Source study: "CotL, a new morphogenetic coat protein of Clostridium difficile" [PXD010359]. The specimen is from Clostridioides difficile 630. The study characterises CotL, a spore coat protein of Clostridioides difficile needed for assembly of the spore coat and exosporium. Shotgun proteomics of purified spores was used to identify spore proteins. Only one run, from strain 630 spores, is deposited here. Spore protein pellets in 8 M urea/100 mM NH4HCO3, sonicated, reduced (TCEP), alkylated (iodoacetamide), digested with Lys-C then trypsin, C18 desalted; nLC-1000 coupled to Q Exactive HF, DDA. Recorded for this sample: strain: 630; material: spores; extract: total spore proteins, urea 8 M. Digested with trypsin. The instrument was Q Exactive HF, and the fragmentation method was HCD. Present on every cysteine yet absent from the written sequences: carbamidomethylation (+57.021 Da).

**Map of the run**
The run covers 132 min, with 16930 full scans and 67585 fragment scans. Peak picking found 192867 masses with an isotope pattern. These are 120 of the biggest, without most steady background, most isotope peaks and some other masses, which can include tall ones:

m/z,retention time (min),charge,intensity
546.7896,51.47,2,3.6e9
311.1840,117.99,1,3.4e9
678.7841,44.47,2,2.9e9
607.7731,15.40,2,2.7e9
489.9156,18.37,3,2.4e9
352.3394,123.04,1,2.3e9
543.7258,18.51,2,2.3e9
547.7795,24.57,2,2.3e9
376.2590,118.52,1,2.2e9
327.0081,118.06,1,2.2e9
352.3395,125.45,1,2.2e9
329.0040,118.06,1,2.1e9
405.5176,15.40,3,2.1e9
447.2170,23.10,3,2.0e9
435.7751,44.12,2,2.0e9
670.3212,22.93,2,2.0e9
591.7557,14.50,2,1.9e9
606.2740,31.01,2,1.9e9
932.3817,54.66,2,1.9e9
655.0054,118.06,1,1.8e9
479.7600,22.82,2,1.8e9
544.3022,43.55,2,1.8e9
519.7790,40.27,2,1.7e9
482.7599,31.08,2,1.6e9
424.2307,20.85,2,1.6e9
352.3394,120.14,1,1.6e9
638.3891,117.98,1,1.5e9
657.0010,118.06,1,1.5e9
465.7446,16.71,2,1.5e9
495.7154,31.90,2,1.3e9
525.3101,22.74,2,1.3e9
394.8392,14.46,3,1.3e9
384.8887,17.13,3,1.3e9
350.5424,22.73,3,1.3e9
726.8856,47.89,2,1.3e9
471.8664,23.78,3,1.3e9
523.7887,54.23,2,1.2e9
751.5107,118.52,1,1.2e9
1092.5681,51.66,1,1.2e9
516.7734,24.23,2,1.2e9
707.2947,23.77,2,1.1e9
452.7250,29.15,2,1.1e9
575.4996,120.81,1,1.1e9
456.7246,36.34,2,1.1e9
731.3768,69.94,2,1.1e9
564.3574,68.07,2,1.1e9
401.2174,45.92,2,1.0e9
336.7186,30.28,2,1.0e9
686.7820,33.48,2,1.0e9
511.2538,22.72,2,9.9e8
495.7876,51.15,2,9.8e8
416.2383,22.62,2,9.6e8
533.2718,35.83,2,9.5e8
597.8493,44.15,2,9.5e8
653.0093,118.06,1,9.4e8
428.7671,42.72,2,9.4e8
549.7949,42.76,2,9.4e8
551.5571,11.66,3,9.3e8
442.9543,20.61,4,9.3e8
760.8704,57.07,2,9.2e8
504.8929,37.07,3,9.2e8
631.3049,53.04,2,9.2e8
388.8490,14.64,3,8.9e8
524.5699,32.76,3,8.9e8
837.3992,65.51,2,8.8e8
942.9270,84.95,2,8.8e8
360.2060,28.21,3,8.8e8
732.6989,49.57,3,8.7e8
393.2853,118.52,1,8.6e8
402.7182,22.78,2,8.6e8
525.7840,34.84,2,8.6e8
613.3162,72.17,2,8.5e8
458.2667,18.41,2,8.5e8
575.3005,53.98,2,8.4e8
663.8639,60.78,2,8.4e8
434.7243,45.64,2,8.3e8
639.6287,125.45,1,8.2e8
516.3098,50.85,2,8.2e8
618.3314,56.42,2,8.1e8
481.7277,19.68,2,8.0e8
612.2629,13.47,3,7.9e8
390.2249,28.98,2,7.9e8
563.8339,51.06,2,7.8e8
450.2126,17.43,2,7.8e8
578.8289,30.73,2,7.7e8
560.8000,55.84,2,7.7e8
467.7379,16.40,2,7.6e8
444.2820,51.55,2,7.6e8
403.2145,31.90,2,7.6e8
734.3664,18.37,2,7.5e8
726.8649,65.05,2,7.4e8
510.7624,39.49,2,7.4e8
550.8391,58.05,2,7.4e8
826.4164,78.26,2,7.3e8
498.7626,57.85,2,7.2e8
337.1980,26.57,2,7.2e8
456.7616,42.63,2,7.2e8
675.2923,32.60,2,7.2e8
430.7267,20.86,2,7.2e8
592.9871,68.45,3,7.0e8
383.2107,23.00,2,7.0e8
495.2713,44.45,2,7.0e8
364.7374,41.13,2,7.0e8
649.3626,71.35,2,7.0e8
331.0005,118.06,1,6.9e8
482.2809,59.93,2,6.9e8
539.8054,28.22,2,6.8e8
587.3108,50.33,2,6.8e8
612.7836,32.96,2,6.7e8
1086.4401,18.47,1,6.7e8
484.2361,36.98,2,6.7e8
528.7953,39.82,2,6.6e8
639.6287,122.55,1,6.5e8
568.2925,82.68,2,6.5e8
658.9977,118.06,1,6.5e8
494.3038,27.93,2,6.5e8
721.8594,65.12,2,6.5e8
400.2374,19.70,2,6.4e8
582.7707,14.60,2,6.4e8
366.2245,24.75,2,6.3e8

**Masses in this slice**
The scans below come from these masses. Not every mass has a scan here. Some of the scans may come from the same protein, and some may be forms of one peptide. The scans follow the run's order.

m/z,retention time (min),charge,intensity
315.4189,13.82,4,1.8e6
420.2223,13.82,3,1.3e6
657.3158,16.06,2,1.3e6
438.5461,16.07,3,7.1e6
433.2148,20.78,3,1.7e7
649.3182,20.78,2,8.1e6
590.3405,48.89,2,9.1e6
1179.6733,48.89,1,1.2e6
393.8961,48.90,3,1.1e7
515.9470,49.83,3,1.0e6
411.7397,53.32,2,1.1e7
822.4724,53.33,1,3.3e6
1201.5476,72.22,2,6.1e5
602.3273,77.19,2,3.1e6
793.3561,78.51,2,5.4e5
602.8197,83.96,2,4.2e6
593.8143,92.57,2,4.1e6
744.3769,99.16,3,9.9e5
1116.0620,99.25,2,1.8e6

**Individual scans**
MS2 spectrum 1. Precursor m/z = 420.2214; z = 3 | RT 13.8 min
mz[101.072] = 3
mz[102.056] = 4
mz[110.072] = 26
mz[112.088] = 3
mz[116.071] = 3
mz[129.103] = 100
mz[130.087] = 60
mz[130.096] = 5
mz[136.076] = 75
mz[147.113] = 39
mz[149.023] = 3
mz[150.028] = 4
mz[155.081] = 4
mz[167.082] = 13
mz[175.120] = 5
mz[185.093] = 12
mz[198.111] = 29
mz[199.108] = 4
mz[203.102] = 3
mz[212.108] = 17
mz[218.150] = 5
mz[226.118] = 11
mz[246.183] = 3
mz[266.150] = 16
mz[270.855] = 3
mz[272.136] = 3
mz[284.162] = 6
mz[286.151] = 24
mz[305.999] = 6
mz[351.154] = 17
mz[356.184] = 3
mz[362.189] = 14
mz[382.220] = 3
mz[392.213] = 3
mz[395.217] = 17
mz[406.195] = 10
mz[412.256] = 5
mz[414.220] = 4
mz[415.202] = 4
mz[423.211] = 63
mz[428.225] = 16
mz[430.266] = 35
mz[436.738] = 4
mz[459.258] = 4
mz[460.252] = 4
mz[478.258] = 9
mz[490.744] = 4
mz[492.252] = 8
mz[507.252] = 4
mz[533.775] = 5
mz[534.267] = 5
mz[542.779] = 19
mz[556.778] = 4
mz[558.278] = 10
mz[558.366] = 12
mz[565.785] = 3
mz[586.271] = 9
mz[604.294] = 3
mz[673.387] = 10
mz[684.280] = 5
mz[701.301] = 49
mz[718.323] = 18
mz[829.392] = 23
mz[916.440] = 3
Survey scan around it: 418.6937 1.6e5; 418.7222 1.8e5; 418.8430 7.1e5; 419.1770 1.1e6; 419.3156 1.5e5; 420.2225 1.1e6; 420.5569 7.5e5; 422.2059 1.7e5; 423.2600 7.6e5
Candidate peptides: {"REHYDKPSVK": "99%"}
Fragment ions:
mz,ion
102.056,immonium E
110.072,immonium H
112.088,immonium R-NH3
129.103,y1-H2O
130.087,y1-NH3
136.076,immonium Y
147.113,y1
167.082,PS-H2O internal
185.093,PS internal
203.102,b3-H2O^2
212.108,b3^2
246.183,y2
266.150,PSV-H2O internal
284.162,PSV internal
286.151,b2
351.154,b5^2
395.217,a3
406.195,b6-H2O^2
412.256,y4-H2O
414.220,precursor-H2O^3
415.202,b6^2
423.211,b3
430.266,y4
478.258,y8-H2O^2
542.779,y9-H2O^2
556.778,b9^2
558.278,a4
558.366,y5
586.271,b4
673.387,y6
684.280,b5-NH3
701.301,b5
829.392,b6

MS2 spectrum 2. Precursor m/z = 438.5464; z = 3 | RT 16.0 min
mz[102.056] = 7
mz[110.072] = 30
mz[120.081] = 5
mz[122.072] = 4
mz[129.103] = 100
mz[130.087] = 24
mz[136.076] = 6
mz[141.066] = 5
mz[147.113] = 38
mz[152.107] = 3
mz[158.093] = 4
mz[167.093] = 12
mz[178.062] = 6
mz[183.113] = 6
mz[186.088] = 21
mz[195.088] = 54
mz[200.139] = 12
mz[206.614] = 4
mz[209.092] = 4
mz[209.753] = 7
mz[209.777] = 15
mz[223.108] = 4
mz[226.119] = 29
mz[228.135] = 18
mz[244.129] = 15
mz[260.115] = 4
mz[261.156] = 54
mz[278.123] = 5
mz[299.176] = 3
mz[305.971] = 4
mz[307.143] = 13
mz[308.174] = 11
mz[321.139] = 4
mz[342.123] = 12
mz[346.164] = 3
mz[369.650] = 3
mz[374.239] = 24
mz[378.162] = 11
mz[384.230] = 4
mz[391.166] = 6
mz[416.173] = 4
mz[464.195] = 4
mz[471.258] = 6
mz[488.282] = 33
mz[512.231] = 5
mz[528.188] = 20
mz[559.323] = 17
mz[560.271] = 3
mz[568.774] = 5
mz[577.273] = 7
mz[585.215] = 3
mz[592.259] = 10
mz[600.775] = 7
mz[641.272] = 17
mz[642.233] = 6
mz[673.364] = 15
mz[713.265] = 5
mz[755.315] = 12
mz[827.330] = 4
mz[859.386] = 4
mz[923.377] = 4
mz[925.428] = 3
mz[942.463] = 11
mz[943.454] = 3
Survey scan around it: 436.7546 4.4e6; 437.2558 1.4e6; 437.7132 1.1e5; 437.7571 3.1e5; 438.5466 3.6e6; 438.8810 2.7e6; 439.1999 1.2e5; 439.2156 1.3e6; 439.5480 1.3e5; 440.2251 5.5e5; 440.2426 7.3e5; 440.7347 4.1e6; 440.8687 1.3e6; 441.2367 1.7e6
Candidate peptides: {"IGHM(+15.99)GENANLNK": "99%"}
Fragment ions:
mz,ion
102.056,immonium E
110.072,immonium H
129.103,y1-H2O
130.087,y1-NH3
147.113,y1
158.093,NA-CO internal
167.093,GH-CO internal
186.088,NA internal
195.088,GH internal
200.139,NL-CO internal
228.135,NL internal
244.129,y2-NH3
261.156,y2
308.174,b3
321.139,b6^2
342.123,GHM(+15.99) internal
369.650,b7-NH3^2
374.239,y3
378.162,b7^2
471.258,y4-NH3
488.282,y4
512.231,b5
559.323,y5
568.774,y11-CH4SO^2
577.273,b6-CH4SO
592.259,y11-NH3^2
600.775,y11^2
641.272,b6
673.364,y6
755.315,b7
923.377,b9-NH3
942.463,y9-CH4SO

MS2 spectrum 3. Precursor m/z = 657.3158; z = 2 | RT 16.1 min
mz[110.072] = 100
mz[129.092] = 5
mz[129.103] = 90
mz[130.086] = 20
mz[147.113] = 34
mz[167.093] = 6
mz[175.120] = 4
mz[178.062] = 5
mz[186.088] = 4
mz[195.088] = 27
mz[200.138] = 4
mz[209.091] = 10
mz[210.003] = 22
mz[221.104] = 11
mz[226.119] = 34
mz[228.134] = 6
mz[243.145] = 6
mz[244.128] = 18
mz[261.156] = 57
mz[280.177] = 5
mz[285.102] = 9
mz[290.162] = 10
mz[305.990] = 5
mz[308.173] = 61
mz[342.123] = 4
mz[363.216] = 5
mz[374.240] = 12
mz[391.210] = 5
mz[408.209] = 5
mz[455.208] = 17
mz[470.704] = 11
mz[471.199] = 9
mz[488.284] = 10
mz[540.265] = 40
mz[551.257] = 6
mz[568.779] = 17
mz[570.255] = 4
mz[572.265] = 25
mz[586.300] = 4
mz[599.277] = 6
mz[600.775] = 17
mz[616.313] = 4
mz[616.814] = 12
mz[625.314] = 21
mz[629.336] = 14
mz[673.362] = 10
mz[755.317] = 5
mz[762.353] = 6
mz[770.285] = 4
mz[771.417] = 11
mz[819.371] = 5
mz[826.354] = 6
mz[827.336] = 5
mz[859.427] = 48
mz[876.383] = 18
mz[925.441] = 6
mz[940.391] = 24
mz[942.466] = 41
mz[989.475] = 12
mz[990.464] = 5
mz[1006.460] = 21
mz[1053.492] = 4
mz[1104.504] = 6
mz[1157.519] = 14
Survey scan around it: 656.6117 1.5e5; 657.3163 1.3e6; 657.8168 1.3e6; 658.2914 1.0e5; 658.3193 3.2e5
Same neutral mass as scan 2, in a different charge state and at about the same time. The peaks in common include that scan's b3, b7, y1, y2, y3, y4, y6 and y11^2.
Candidate peptides: {"IGHM(+15.99)GENANLNK": "99%"}
Fragment ions:
mz,ion
110.072,immonium H
129.103,y1-H2O
130.086,y1-NH3
147.113,y1
167.093,GH-CO internal
186.088,NA internal
195.088,GH internal
200.138,NL-CO internal
228.134,NL internal
243.145,y2-H2O
244.128,y2-NH3
261.156,y2
280.177,a3
285.102,HM(+15.99) internal
290.162,b3-H2O
308.173,b3
342.123,GHM(+15.99) internal
374.240,y3
391.210,b4-CH4SO
455.208,b4
470.704,b9^2
488.284,y4
540.265,y10-CH4SO^2
568.779,y11-CH4SO^2
572.265,y10^2
600.775,y11^2
625.314,precursor-CH4SO^2
673.362,y6
755.317,b7
762.353,b8-CH4SO
826.354,b8
859.427,y8
940.391,b9
942.466,y9-CH4SO
989.475,b10-CH4SO
1006.460,y9
1053.492,b10

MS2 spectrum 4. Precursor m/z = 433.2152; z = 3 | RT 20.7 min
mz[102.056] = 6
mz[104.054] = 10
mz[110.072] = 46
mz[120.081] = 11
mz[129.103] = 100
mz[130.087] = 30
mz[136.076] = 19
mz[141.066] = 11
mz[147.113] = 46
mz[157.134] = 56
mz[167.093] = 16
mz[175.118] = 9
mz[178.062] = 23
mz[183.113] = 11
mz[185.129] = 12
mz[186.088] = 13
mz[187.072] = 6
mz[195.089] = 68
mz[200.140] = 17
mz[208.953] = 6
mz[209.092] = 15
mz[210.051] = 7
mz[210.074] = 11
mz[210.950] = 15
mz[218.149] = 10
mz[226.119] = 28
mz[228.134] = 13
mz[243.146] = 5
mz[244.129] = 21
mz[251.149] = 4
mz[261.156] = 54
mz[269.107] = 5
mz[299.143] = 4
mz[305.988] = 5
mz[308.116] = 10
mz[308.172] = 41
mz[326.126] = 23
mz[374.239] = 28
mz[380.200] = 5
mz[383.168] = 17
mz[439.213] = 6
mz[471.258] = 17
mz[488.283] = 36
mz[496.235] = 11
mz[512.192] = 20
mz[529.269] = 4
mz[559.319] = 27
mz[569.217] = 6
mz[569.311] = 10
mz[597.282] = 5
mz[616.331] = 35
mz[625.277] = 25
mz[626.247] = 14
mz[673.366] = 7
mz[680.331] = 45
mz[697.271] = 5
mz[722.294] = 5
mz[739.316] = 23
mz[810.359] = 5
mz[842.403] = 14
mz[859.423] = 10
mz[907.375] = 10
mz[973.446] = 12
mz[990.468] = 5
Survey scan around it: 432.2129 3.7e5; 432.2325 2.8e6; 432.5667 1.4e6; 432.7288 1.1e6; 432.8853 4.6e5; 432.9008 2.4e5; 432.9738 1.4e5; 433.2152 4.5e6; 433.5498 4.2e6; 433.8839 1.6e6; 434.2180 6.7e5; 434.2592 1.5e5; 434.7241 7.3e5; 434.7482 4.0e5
Compared with scan 3, this peptide measures about 15.99 Da lighter. Recurring here: scan 3's b3, y1, y2, y3, y4, y6 and y8. Shifted by that mass: scan 3's b4 to 439.213, b7 to 739.316, b8 to 810.359, y9 to 990.468.
Candidate peptides: {"IGHMGENANLNK": "99%"}
Fragment ions:
mz,ion
102.056,immonium E
104.054,immonium M
110.072,immonium H
129.103,y1-H2O
130.087,y1-NH3
147.113,y1
167.093,GH-CO internal
186.088,NA internal
187.072,GE internal
195.089,GH internal
200.140,NL-CO internal
228.134,NL internal
243.146,y2-H2O
244.129,y2-NH3
261.156,y2
269.107,HM internal
308.172,b3
326.126,GHM internal
374.239,y3
439.213,b4
471.258,y4-NH3
488.283,y4
496.235,b5
559.319,y5
597.282,a6
625.277,b6
673.366,y6
722.294,b7-NH3
739.316,b7
810.359,b8
842.403,y8-NH3
859.423,y8
907.375,b9-NH3
973.446,y9-NH3
990.468,y9

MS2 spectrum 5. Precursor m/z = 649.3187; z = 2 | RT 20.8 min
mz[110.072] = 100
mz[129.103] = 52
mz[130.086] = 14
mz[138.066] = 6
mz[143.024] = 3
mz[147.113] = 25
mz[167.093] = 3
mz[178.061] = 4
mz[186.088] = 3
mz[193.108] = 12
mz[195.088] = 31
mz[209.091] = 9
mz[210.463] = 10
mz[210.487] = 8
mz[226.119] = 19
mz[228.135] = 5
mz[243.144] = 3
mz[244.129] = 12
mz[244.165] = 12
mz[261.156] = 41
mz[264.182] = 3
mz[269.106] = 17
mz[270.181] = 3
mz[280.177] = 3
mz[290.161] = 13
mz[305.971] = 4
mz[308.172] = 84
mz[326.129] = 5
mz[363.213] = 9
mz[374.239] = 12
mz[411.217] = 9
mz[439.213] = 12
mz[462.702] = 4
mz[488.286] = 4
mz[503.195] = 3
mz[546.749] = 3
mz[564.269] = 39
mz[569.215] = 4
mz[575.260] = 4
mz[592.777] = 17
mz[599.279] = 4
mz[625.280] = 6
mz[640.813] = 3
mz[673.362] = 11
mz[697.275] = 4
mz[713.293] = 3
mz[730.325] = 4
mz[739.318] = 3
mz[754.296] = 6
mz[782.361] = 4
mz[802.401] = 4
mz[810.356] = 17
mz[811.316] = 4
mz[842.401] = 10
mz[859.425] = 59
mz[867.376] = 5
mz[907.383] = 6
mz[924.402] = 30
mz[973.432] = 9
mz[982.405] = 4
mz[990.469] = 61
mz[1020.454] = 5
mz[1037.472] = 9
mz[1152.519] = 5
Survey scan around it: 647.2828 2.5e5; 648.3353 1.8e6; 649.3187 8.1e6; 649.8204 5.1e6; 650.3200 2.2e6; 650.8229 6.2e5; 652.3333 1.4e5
The same neutral mass as scan 4, at another charge and at about the same time. The peaks in common include that scan's b8, y1, y2, y3, y4, y6, y8 and y9.
Candidate peptides: {"IGHMGENANLNK": "99%"}
Fragment ions:
mz,ion
110.072,immonium H
129.103,y1-H2O
130.086,y1-NH3
147.113,y1
167.093,GH-CO internal
186.088,NA internal
195.088,GH internal
228.135,NL internal
243.144,y2-H2O
244.129,y2-NH3
261.156,y2
269.106,HM internal
280.177,a3
290.161,b3-H2O
308.172,b3
326.129,GHM internal
374.239,y3
411.217,a4
439.213,b4
462.702,b9^2
488.286,y4
564.269,y10^2
592.777,y11^2
625.280,b6
640.813,precursor-NH3^2
673.362,y6
739.318,b7
782.361,a8
802.401,y7
810.356,b8
842.401,y8-NH3
859.425,y8
907.383,b9-NH3
924.402,b9
973.432,y9-NH3
990.469,y9
1020.454,b10-NH3
1037.472,b10

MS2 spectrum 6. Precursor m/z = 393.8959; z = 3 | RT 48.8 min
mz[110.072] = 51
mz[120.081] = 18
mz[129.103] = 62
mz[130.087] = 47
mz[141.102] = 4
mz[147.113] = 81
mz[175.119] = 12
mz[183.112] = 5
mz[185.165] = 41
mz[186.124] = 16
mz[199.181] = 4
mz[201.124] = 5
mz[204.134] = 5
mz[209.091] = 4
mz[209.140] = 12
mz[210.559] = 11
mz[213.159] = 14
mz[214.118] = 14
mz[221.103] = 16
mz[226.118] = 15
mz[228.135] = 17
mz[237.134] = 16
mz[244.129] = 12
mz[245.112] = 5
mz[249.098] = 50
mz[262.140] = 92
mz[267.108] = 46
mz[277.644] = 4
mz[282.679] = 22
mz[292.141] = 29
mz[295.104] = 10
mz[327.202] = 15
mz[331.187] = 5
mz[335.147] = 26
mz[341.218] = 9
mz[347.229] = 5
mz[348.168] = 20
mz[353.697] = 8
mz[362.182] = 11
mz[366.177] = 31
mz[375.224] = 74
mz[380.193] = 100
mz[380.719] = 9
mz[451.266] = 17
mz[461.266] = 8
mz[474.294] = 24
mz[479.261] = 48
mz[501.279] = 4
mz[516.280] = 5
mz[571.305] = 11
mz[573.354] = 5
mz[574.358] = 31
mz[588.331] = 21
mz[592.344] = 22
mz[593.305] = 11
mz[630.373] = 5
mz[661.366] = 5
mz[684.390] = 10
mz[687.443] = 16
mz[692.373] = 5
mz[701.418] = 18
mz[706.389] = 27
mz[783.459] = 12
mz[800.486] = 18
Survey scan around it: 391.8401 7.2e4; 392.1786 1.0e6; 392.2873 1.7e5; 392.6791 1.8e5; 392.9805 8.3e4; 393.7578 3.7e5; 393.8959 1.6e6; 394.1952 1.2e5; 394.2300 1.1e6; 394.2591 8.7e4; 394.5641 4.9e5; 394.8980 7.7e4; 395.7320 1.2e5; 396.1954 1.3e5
Candidate peptides: {"IEHVLNVLDK": "99%"}
Fragment ions:
mz,ion
110.072,immonium H
129.103,y1-H2O
130.087,y1-NH3
147.113,y1
185.165,VL-CO internal
186.124,NV-CO internal
209.140,HV-CO internal
213.159,VL internal
214.118,NV internal
228.135,LN internal
237.134,HV internal
244.129,y2-H2O
245.112,y2-NH3
249.098,EH-H2O internal
262.140,y2
267.108,EH internal
327.202,VLN internal
348.168,EHV-H2O internal
353.697,b6^2
362.182,b3-H2O
366.177,EHV internal
375.224,y3
380.193,b3
451.266,a4
474.294,y4
479.261,b4
571.305,y5-NH3
588.331,y5
592.344,b5
684.390,y6-NH3
701.418,y6
706.389,b6
783.459,y7-NH3
800.486,y7

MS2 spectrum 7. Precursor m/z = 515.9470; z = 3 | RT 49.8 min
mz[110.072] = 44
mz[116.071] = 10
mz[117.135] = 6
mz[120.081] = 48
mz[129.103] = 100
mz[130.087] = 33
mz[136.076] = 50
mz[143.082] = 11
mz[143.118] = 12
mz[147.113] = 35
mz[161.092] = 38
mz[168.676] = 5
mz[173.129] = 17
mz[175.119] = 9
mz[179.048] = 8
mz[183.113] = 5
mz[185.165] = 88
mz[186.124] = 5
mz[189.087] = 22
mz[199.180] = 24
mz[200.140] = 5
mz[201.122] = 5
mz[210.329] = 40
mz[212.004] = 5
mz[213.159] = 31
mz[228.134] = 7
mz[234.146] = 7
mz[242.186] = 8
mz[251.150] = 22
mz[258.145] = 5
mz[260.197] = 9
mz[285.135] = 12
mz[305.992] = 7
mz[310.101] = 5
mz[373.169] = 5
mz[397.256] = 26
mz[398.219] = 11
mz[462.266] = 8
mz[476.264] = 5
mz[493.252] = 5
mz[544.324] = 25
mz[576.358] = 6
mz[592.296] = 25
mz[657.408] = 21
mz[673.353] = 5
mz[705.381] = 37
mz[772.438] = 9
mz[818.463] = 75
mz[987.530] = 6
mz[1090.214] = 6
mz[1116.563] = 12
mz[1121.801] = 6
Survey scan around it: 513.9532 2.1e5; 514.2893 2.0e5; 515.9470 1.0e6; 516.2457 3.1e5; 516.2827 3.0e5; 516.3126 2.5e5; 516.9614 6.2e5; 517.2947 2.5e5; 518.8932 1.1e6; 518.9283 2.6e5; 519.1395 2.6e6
Candidate peptides: {"TSLKENTDLFHLK": "99%"}
Fragment ions:
mz,ion
110.072,immonium H
120.081,immonium F
129.103,y1-H2O
130.087,y1-NH3
147.113,y1
161.092,a2
189.087,b2
242.186,y2-H2O
260.197,y2
397.256,y3
398.219,LFH internal
544.324,y4
657.408,y5
673.353,b6
772.438,y6
987.530,y8
1116.563,y9

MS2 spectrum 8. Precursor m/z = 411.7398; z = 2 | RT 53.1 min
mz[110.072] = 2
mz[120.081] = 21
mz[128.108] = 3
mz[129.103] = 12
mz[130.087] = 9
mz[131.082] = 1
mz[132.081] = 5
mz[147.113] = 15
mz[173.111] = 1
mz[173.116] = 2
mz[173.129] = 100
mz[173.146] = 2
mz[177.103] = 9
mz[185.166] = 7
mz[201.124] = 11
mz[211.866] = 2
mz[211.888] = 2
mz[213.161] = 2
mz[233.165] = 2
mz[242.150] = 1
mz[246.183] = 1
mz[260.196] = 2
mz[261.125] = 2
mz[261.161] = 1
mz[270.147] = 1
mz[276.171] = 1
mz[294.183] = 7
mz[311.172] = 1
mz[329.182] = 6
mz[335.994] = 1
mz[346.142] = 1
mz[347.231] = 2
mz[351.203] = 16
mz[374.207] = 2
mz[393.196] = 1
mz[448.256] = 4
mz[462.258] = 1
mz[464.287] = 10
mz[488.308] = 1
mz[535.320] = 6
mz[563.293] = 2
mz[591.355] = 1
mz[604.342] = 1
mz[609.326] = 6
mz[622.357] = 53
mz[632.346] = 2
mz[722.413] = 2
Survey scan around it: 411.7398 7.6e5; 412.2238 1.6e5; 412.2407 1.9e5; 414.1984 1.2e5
Candidate peptides: {"SLSALGFK": "99%"}
Fragment ions:
mz,ion
120.081,immonium F
129.103,y1-H2O
130.087,y1-NH3
147.113,y1
173.129,a2
201.124,b2
242.150,ALG internal
270.147,b3-H2O
276.171,y2-H2O
294.183,y2
329.182,SALG internal
351.203,y3
464.287,y4
535.320,y5
604.342,y6-H2O
622.357,y6

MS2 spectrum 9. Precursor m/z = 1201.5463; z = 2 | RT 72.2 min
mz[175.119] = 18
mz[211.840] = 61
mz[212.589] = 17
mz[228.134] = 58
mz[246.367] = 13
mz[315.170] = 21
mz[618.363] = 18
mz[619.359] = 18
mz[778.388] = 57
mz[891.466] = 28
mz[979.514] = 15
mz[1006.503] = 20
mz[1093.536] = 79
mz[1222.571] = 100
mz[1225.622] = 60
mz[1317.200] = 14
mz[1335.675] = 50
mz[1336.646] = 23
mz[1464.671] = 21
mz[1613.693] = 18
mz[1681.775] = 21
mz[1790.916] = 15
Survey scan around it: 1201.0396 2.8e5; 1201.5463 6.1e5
Candidate peptides: {"VQSEYNSEEIESDICSATAIR picked at isotope +1": "98%"}
Fragment ions:
mz,ion
175.119,y1
228.134,b2
315.170,b3
618.363,y6
778.388,y7
891.466,y8
1006.503,y9
1093.536,y10
1222.571,y11
1335.675,y12
1464.671,y13

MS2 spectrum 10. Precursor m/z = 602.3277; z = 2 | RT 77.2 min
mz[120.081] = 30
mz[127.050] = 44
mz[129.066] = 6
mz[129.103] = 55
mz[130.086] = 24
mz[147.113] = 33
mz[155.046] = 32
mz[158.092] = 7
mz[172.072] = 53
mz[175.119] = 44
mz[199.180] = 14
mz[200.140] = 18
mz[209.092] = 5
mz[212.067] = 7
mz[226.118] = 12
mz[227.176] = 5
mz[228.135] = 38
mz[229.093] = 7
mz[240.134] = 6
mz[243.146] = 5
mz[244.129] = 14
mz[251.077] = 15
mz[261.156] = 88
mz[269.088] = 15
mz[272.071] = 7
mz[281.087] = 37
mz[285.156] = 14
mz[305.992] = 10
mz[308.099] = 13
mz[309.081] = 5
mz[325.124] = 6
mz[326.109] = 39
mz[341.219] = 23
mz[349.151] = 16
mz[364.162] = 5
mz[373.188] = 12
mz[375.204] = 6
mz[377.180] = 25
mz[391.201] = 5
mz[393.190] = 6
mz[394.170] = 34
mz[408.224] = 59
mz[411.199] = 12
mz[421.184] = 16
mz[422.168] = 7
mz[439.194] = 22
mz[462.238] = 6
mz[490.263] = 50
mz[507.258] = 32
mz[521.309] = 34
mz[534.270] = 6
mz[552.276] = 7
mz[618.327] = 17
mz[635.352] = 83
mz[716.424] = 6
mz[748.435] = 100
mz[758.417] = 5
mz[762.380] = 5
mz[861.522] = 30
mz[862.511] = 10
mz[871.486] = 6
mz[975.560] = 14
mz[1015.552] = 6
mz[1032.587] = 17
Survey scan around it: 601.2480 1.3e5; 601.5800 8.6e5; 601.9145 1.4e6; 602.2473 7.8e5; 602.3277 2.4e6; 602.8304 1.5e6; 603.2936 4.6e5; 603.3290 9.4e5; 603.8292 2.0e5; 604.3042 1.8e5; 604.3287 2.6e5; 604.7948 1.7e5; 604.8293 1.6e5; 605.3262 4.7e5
Candidate peptides: {"GNGNLLNLFNK": "99%"}
Fragment ions:
mz,ion
120.081,immonium F
129.103,y1-H2O
130.086,y1-NH3
147.113,y1
155.046,b2-NH3
172.072,b2
199.180,LL-CO internal
200.140,NL-CO internal
212.067,b3-NH3
227.176,LL internal
228.135,NL internal
229.093,b3
243.146,y2-H2O
244.129,y2-NH3
261.156,y2
285.156,GNL internal
325.124,b4-H2O
326.109,b4-NH3
341.219,NLL internal
375.204,NLF internal
391.201,y3-NH3
408.224,y3
439.194,b5-NH3
521.309,y4
552.276,b6-NH3
618.327,y5-NH3
635.352,y5
748.435,y6
861.522,y7
975.560,y8
1015.552,y9-NH3
1032.587,y9

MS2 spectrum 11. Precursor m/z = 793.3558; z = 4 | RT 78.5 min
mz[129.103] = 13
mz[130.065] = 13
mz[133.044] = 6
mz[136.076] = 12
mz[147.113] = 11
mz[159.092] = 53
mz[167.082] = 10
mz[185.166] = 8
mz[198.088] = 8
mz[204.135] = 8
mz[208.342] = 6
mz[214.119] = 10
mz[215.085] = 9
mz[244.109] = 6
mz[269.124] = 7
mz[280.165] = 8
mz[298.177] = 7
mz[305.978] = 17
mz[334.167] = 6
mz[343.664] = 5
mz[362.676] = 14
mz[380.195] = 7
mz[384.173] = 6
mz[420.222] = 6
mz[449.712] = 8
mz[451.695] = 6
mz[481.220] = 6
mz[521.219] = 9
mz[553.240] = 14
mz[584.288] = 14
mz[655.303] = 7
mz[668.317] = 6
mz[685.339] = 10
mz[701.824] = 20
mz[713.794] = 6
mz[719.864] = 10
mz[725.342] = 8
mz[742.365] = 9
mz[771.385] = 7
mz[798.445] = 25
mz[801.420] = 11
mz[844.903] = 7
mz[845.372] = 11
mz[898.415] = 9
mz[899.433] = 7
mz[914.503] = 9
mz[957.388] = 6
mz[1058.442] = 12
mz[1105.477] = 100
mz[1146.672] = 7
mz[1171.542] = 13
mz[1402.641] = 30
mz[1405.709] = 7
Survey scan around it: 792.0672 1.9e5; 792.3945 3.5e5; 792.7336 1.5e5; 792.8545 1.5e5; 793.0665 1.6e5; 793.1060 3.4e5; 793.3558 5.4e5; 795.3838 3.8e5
Candidate peptides: no reliable match

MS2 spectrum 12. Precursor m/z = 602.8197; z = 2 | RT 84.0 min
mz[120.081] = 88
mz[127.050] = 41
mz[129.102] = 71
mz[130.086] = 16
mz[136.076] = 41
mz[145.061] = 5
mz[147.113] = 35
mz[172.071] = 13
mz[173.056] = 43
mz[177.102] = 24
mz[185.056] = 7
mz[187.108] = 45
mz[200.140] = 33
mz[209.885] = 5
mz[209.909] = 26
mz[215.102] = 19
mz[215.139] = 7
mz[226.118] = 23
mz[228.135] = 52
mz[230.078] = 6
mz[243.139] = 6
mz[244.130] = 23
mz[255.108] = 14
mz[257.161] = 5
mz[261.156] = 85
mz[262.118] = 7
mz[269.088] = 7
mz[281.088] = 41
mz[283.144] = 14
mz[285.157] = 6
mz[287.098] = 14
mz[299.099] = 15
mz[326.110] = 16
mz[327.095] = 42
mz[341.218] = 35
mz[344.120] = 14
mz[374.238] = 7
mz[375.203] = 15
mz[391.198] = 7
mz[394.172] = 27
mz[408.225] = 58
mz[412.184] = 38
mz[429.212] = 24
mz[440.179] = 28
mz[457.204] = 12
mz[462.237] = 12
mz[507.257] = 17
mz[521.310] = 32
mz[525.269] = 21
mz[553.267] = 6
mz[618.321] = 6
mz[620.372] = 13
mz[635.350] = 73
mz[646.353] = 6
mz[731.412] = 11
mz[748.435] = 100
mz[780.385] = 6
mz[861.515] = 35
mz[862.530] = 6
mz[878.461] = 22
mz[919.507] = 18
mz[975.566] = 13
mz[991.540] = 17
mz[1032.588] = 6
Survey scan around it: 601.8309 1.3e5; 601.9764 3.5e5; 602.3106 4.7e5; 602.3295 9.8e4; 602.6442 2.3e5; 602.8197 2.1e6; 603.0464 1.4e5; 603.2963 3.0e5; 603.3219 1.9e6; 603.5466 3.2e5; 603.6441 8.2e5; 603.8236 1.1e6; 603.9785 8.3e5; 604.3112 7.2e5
Relative to scan 10, this peptide measures about 0.98 Da heavier. The peaks in common include that scan's y2, y3, y4, y5, y6, y7, y8 and y9. Moved by the same mass: scan 10's b2 to 173.056, b3 to 230.078.
Candidate peptides: {"GN(+0.98)GNLLNLFNK": "98%"}
Fragment ions:
mz,ion
120.081,immonium F
129.102,y1-H2O
130.086,y1-NH3
145.061,a2
147.113,y1
172.071,GN internal
173.056,b2
200.140,NL-CO internal
228.135,NL internal
230.078,b3
244.130,y2-NH3
261.156,y2
262.118,FN internal
285.157,GNL internal
287.098,N(+0.98)GN internal
326.110,b4-H2O
327.095,b4-NH3
341.218,NLL internal
344.120,b4
375.203,NLF internal
391.198,y3-NH3
408.225,y3
429.212,a5
440.179,b5-NH3
457.204,b5
521.310,y4
553.267,b6-NH3
618.321,y5-NH3
635.350,y5
731.412,y6-NH3
748.435,y6
780.385,b8-NH3
861.515,y7
975.566,y8
1032.588,y9

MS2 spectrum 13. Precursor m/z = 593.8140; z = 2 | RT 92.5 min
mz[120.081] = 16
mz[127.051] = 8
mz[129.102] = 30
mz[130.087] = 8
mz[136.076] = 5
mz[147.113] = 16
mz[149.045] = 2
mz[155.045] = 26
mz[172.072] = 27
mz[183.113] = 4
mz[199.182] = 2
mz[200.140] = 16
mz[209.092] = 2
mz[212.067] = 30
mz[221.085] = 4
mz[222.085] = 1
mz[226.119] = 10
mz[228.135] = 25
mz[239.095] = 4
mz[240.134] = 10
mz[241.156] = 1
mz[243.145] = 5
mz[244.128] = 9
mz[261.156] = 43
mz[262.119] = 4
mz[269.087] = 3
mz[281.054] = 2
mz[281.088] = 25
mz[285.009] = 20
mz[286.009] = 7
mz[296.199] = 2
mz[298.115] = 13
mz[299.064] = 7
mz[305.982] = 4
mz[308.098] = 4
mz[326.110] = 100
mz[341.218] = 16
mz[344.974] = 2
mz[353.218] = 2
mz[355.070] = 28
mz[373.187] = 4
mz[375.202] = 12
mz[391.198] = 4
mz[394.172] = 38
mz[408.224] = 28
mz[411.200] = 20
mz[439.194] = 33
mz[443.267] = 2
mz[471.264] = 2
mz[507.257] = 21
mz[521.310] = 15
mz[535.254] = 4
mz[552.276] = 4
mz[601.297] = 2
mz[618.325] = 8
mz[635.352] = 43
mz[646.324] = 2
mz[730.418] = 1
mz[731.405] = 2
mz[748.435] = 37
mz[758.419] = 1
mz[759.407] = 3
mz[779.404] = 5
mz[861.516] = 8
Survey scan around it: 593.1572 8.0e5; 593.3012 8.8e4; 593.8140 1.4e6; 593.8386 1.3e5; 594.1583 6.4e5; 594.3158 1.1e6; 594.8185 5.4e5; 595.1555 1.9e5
Candidate peptides: {"GNGN(-17.03)LLNLFNK": "40%", "GN(-17.03)GNLLNLFNK": "25%"}
The site of the modification is ambiguous.
Fragment ions (best match):
mz,ion
120.081,immonium F
129.102,y1-H2O
130.087,y1-NH3
147.113,y1
155.045,b2-NH3
172.072,b2
200.140,LN-CO internal
212.067,b3-NH3
228.135,LN internal
243.145,y2-H2O
244.128,y2-NH3
261.156,y2
262.119,FN internal
269.087,NGN(-17.03) internal
298.115,a4
308.098,b4-H2O
326.110,b4
341.218,LLN internal
375.202,NLF internal
391.198,y3-NH3
408.224,y3
411.200,a5
439.194,b5
521.310,y4
535.254,b6-NH3
552.276,b6
618.325,y5-NH3
635.352,y5
731.405,y6-NH3
748.435,y6
779.404,b8
861.516,y7

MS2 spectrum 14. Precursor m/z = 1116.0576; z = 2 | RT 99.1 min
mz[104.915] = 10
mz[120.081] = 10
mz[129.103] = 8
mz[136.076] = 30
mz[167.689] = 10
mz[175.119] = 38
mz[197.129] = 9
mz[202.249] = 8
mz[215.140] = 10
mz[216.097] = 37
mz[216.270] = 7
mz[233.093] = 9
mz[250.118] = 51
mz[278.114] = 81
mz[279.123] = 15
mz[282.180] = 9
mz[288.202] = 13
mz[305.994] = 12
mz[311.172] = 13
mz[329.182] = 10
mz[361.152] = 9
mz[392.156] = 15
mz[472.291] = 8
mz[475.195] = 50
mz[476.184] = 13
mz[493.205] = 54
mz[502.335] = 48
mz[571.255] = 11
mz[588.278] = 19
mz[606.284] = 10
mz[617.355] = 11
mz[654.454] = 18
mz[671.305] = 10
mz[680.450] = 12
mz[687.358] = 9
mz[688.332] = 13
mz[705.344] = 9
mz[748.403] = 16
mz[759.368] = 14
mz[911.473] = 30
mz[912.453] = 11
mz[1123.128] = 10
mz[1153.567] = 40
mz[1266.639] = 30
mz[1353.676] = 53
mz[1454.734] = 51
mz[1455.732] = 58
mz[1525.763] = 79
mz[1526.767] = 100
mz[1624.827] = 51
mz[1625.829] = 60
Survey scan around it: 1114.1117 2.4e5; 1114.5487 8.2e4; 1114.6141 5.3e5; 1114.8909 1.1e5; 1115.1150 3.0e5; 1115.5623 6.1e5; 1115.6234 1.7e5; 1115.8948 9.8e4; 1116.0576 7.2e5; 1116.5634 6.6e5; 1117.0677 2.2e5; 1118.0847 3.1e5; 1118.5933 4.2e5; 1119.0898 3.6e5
Candidate peptides: {"NYNTLVATSLNQYMDTILR picked at isotope +1": "99%"}
Fragment ions:
mz,ion
136.076,immonium Y
175.119,y1
197.129,TL-H2O internal
215.140,TL internal
216.097,NT internal
250.118,a2
278.114,b2
288.202,y2
311.172,NTL-H2O internal
329.182,NTL internal
392.156,b3
475.195,b4-H2O
476.184,b4-NH3
493.205,b4
502.335,y4
588.278,b5-H2O
606.284,b5
617.355,y5
687.358,b6-H2O
688.332,b6-NH3
705.344,b6
748.403,y6
759.368,b7-NH3
911.473,y7
1153.567,y9
1266.639,y10
1353.676,y11
1454.734,y12
1455.732,y12 M+1
1525.763,y13
1526.767,y13 M+1
1624.827,y14
1625.829,y14 M+1

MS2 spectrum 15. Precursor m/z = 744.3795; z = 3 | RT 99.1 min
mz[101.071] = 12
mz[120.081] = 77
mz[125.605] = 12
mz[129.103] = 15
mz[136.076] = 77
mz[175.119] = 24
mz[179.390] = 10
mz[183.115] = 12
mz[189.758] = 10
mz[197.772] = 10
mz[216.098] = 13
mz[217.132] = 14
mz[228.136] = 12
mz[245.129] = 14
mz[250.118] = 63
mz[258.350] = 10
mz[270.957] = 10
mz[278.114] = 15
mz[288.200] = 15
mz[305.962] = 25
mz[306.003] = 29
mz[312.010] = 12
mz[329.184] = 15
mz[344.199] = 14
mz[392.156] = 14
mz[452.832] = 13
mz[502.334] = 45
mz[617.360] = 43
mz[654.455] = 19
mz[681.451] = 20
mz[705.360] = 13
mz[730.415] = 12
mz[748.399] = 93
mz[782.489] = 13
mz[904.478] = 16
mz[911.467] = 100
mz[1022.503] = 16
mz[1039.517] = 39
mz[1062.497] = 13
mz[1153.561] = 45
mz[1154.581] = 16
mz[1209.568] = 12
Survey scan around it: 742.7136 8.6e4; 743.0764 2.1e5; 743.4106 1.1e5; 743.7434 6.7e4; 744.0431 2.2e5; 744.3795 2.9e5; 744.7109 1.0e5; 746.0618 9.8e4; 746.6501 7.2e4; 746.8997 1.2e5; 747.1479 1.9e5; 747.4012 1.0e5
Candidate peptides: {"NYNTLVATSLNQYMDTILR picked at isotope +1": "99%"}
Fragment ions:
mz,ion
101.071,immonium Q
136.076,immonium Y
175.119,y1
216.098,NT internal
228.136,LN internal
250.118,a2
278.114,b2
288.200,y2
329.184,NTL internal
392.156,b3
502.334,y4
617.360,y5
705.360,b6
748.399,y6
911.467,y7
1022.503,y8-NH3
1039.517,y8
1153.561,y9

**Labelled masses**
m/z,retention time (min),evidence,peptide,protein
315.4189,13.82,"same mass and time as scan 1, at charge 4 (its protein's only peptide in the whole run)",REHYDKPSVK,rpsU (rests on one peptide)
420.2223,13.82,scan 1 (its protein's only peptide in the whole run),REHYDKPSVK,rpsU (rests on one peptide)
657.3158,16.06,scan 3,IGHM(+15.99)GENANLNK,"Aminotransferase, alanine--glyoxylate transaminase (Q182L9)"
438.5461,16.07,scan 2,IGHM(+15.99)GENANLNK,"Aminotransferase, alanine--glyoxylate transaminase (Q182L9)"
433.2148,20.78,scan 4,IGHMGENANLNK,"Aminotransferase, alanine--glyoxylate transaminase (Q182L9)"
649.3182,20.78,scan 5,IGHMGENANLNK,"Aminotransferase, alanine--glyoxylate transaminase (Q182L9)"
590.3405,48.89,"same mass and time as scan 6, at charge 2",IEHVLNVLDK,"Aminotransferase, alanine--glyoxylate transaminase (Q182L9)"
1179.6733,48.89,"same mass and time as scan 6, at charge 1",IEHVLNVLDK,"Aminotransferase, alanine--glyoxylate transaminase (Q182L9)"
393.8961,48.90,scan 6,IEHVLNVLDK,"Aminotransferase, alanine--glyoxylate transaminase (Q182L9)"
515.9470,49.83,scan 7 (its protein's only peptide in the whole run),TSLKENTDLFHLK,tmcAL (rests on one peptide)
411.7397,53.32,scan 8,SLSALGFK,"Aminotransferase, alanine--glyoxylate transaminase (Q182L9)"
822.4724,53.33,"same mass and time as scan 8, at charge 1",SLSALGFK,"Aminotransferase, alanine--glyoxylate transaminase (Q182L9)"
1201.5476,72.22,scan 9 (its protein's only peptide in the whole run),VQSEYNSEEIESDICSATAIR picked at isotope +1,tmcAL (rests on one peptide)
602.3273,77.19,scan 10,GNGNLLNLFNK,"Aminotransferase, alanine--glyoxylate transaminase (Q182L9)"
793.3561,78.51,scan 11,unknown,-
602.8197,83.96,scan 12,GN(+0.98)GNLLNLFNK,"Aminotransferase, alanine--glyoxylate transaminase (Q182L9)"
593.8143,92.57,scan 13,GNGN(-17.03)LLNLFNK (only a guess),"Aminotransferase, alanine--glyoxylate transaminase (Q182L9), if the peptide is right"
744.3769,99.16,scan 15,NYNTLVATSLNQYMDTILR picked at isotope +1,"Aminotransferase, alanine--glyoxylate transaminase (Q182L9)"
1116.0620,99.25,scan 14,NYNTLVATSLNQYMDTILR picked at isotope +1,"Aminotransferase, alanine--glyoxylate transaminase (Q182L9)"

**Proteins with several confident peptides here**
- Scans 2, 3, 4, 5, 6, 8, 10, 12, 14 and 15: 5 peptides of Aminotransferase, alanine--glyoxylate transaminase (CD630_25320, Q182L9). These scans cover residues 318-377 of its 380 residues. Scan 13 may belong here too.
- Scans 7 and 9: 2 peptides of tRNA(Met) cytidine acetate ligase (tmcAL, Q18B37). These scans cover residues 202-235 of its 426 residues.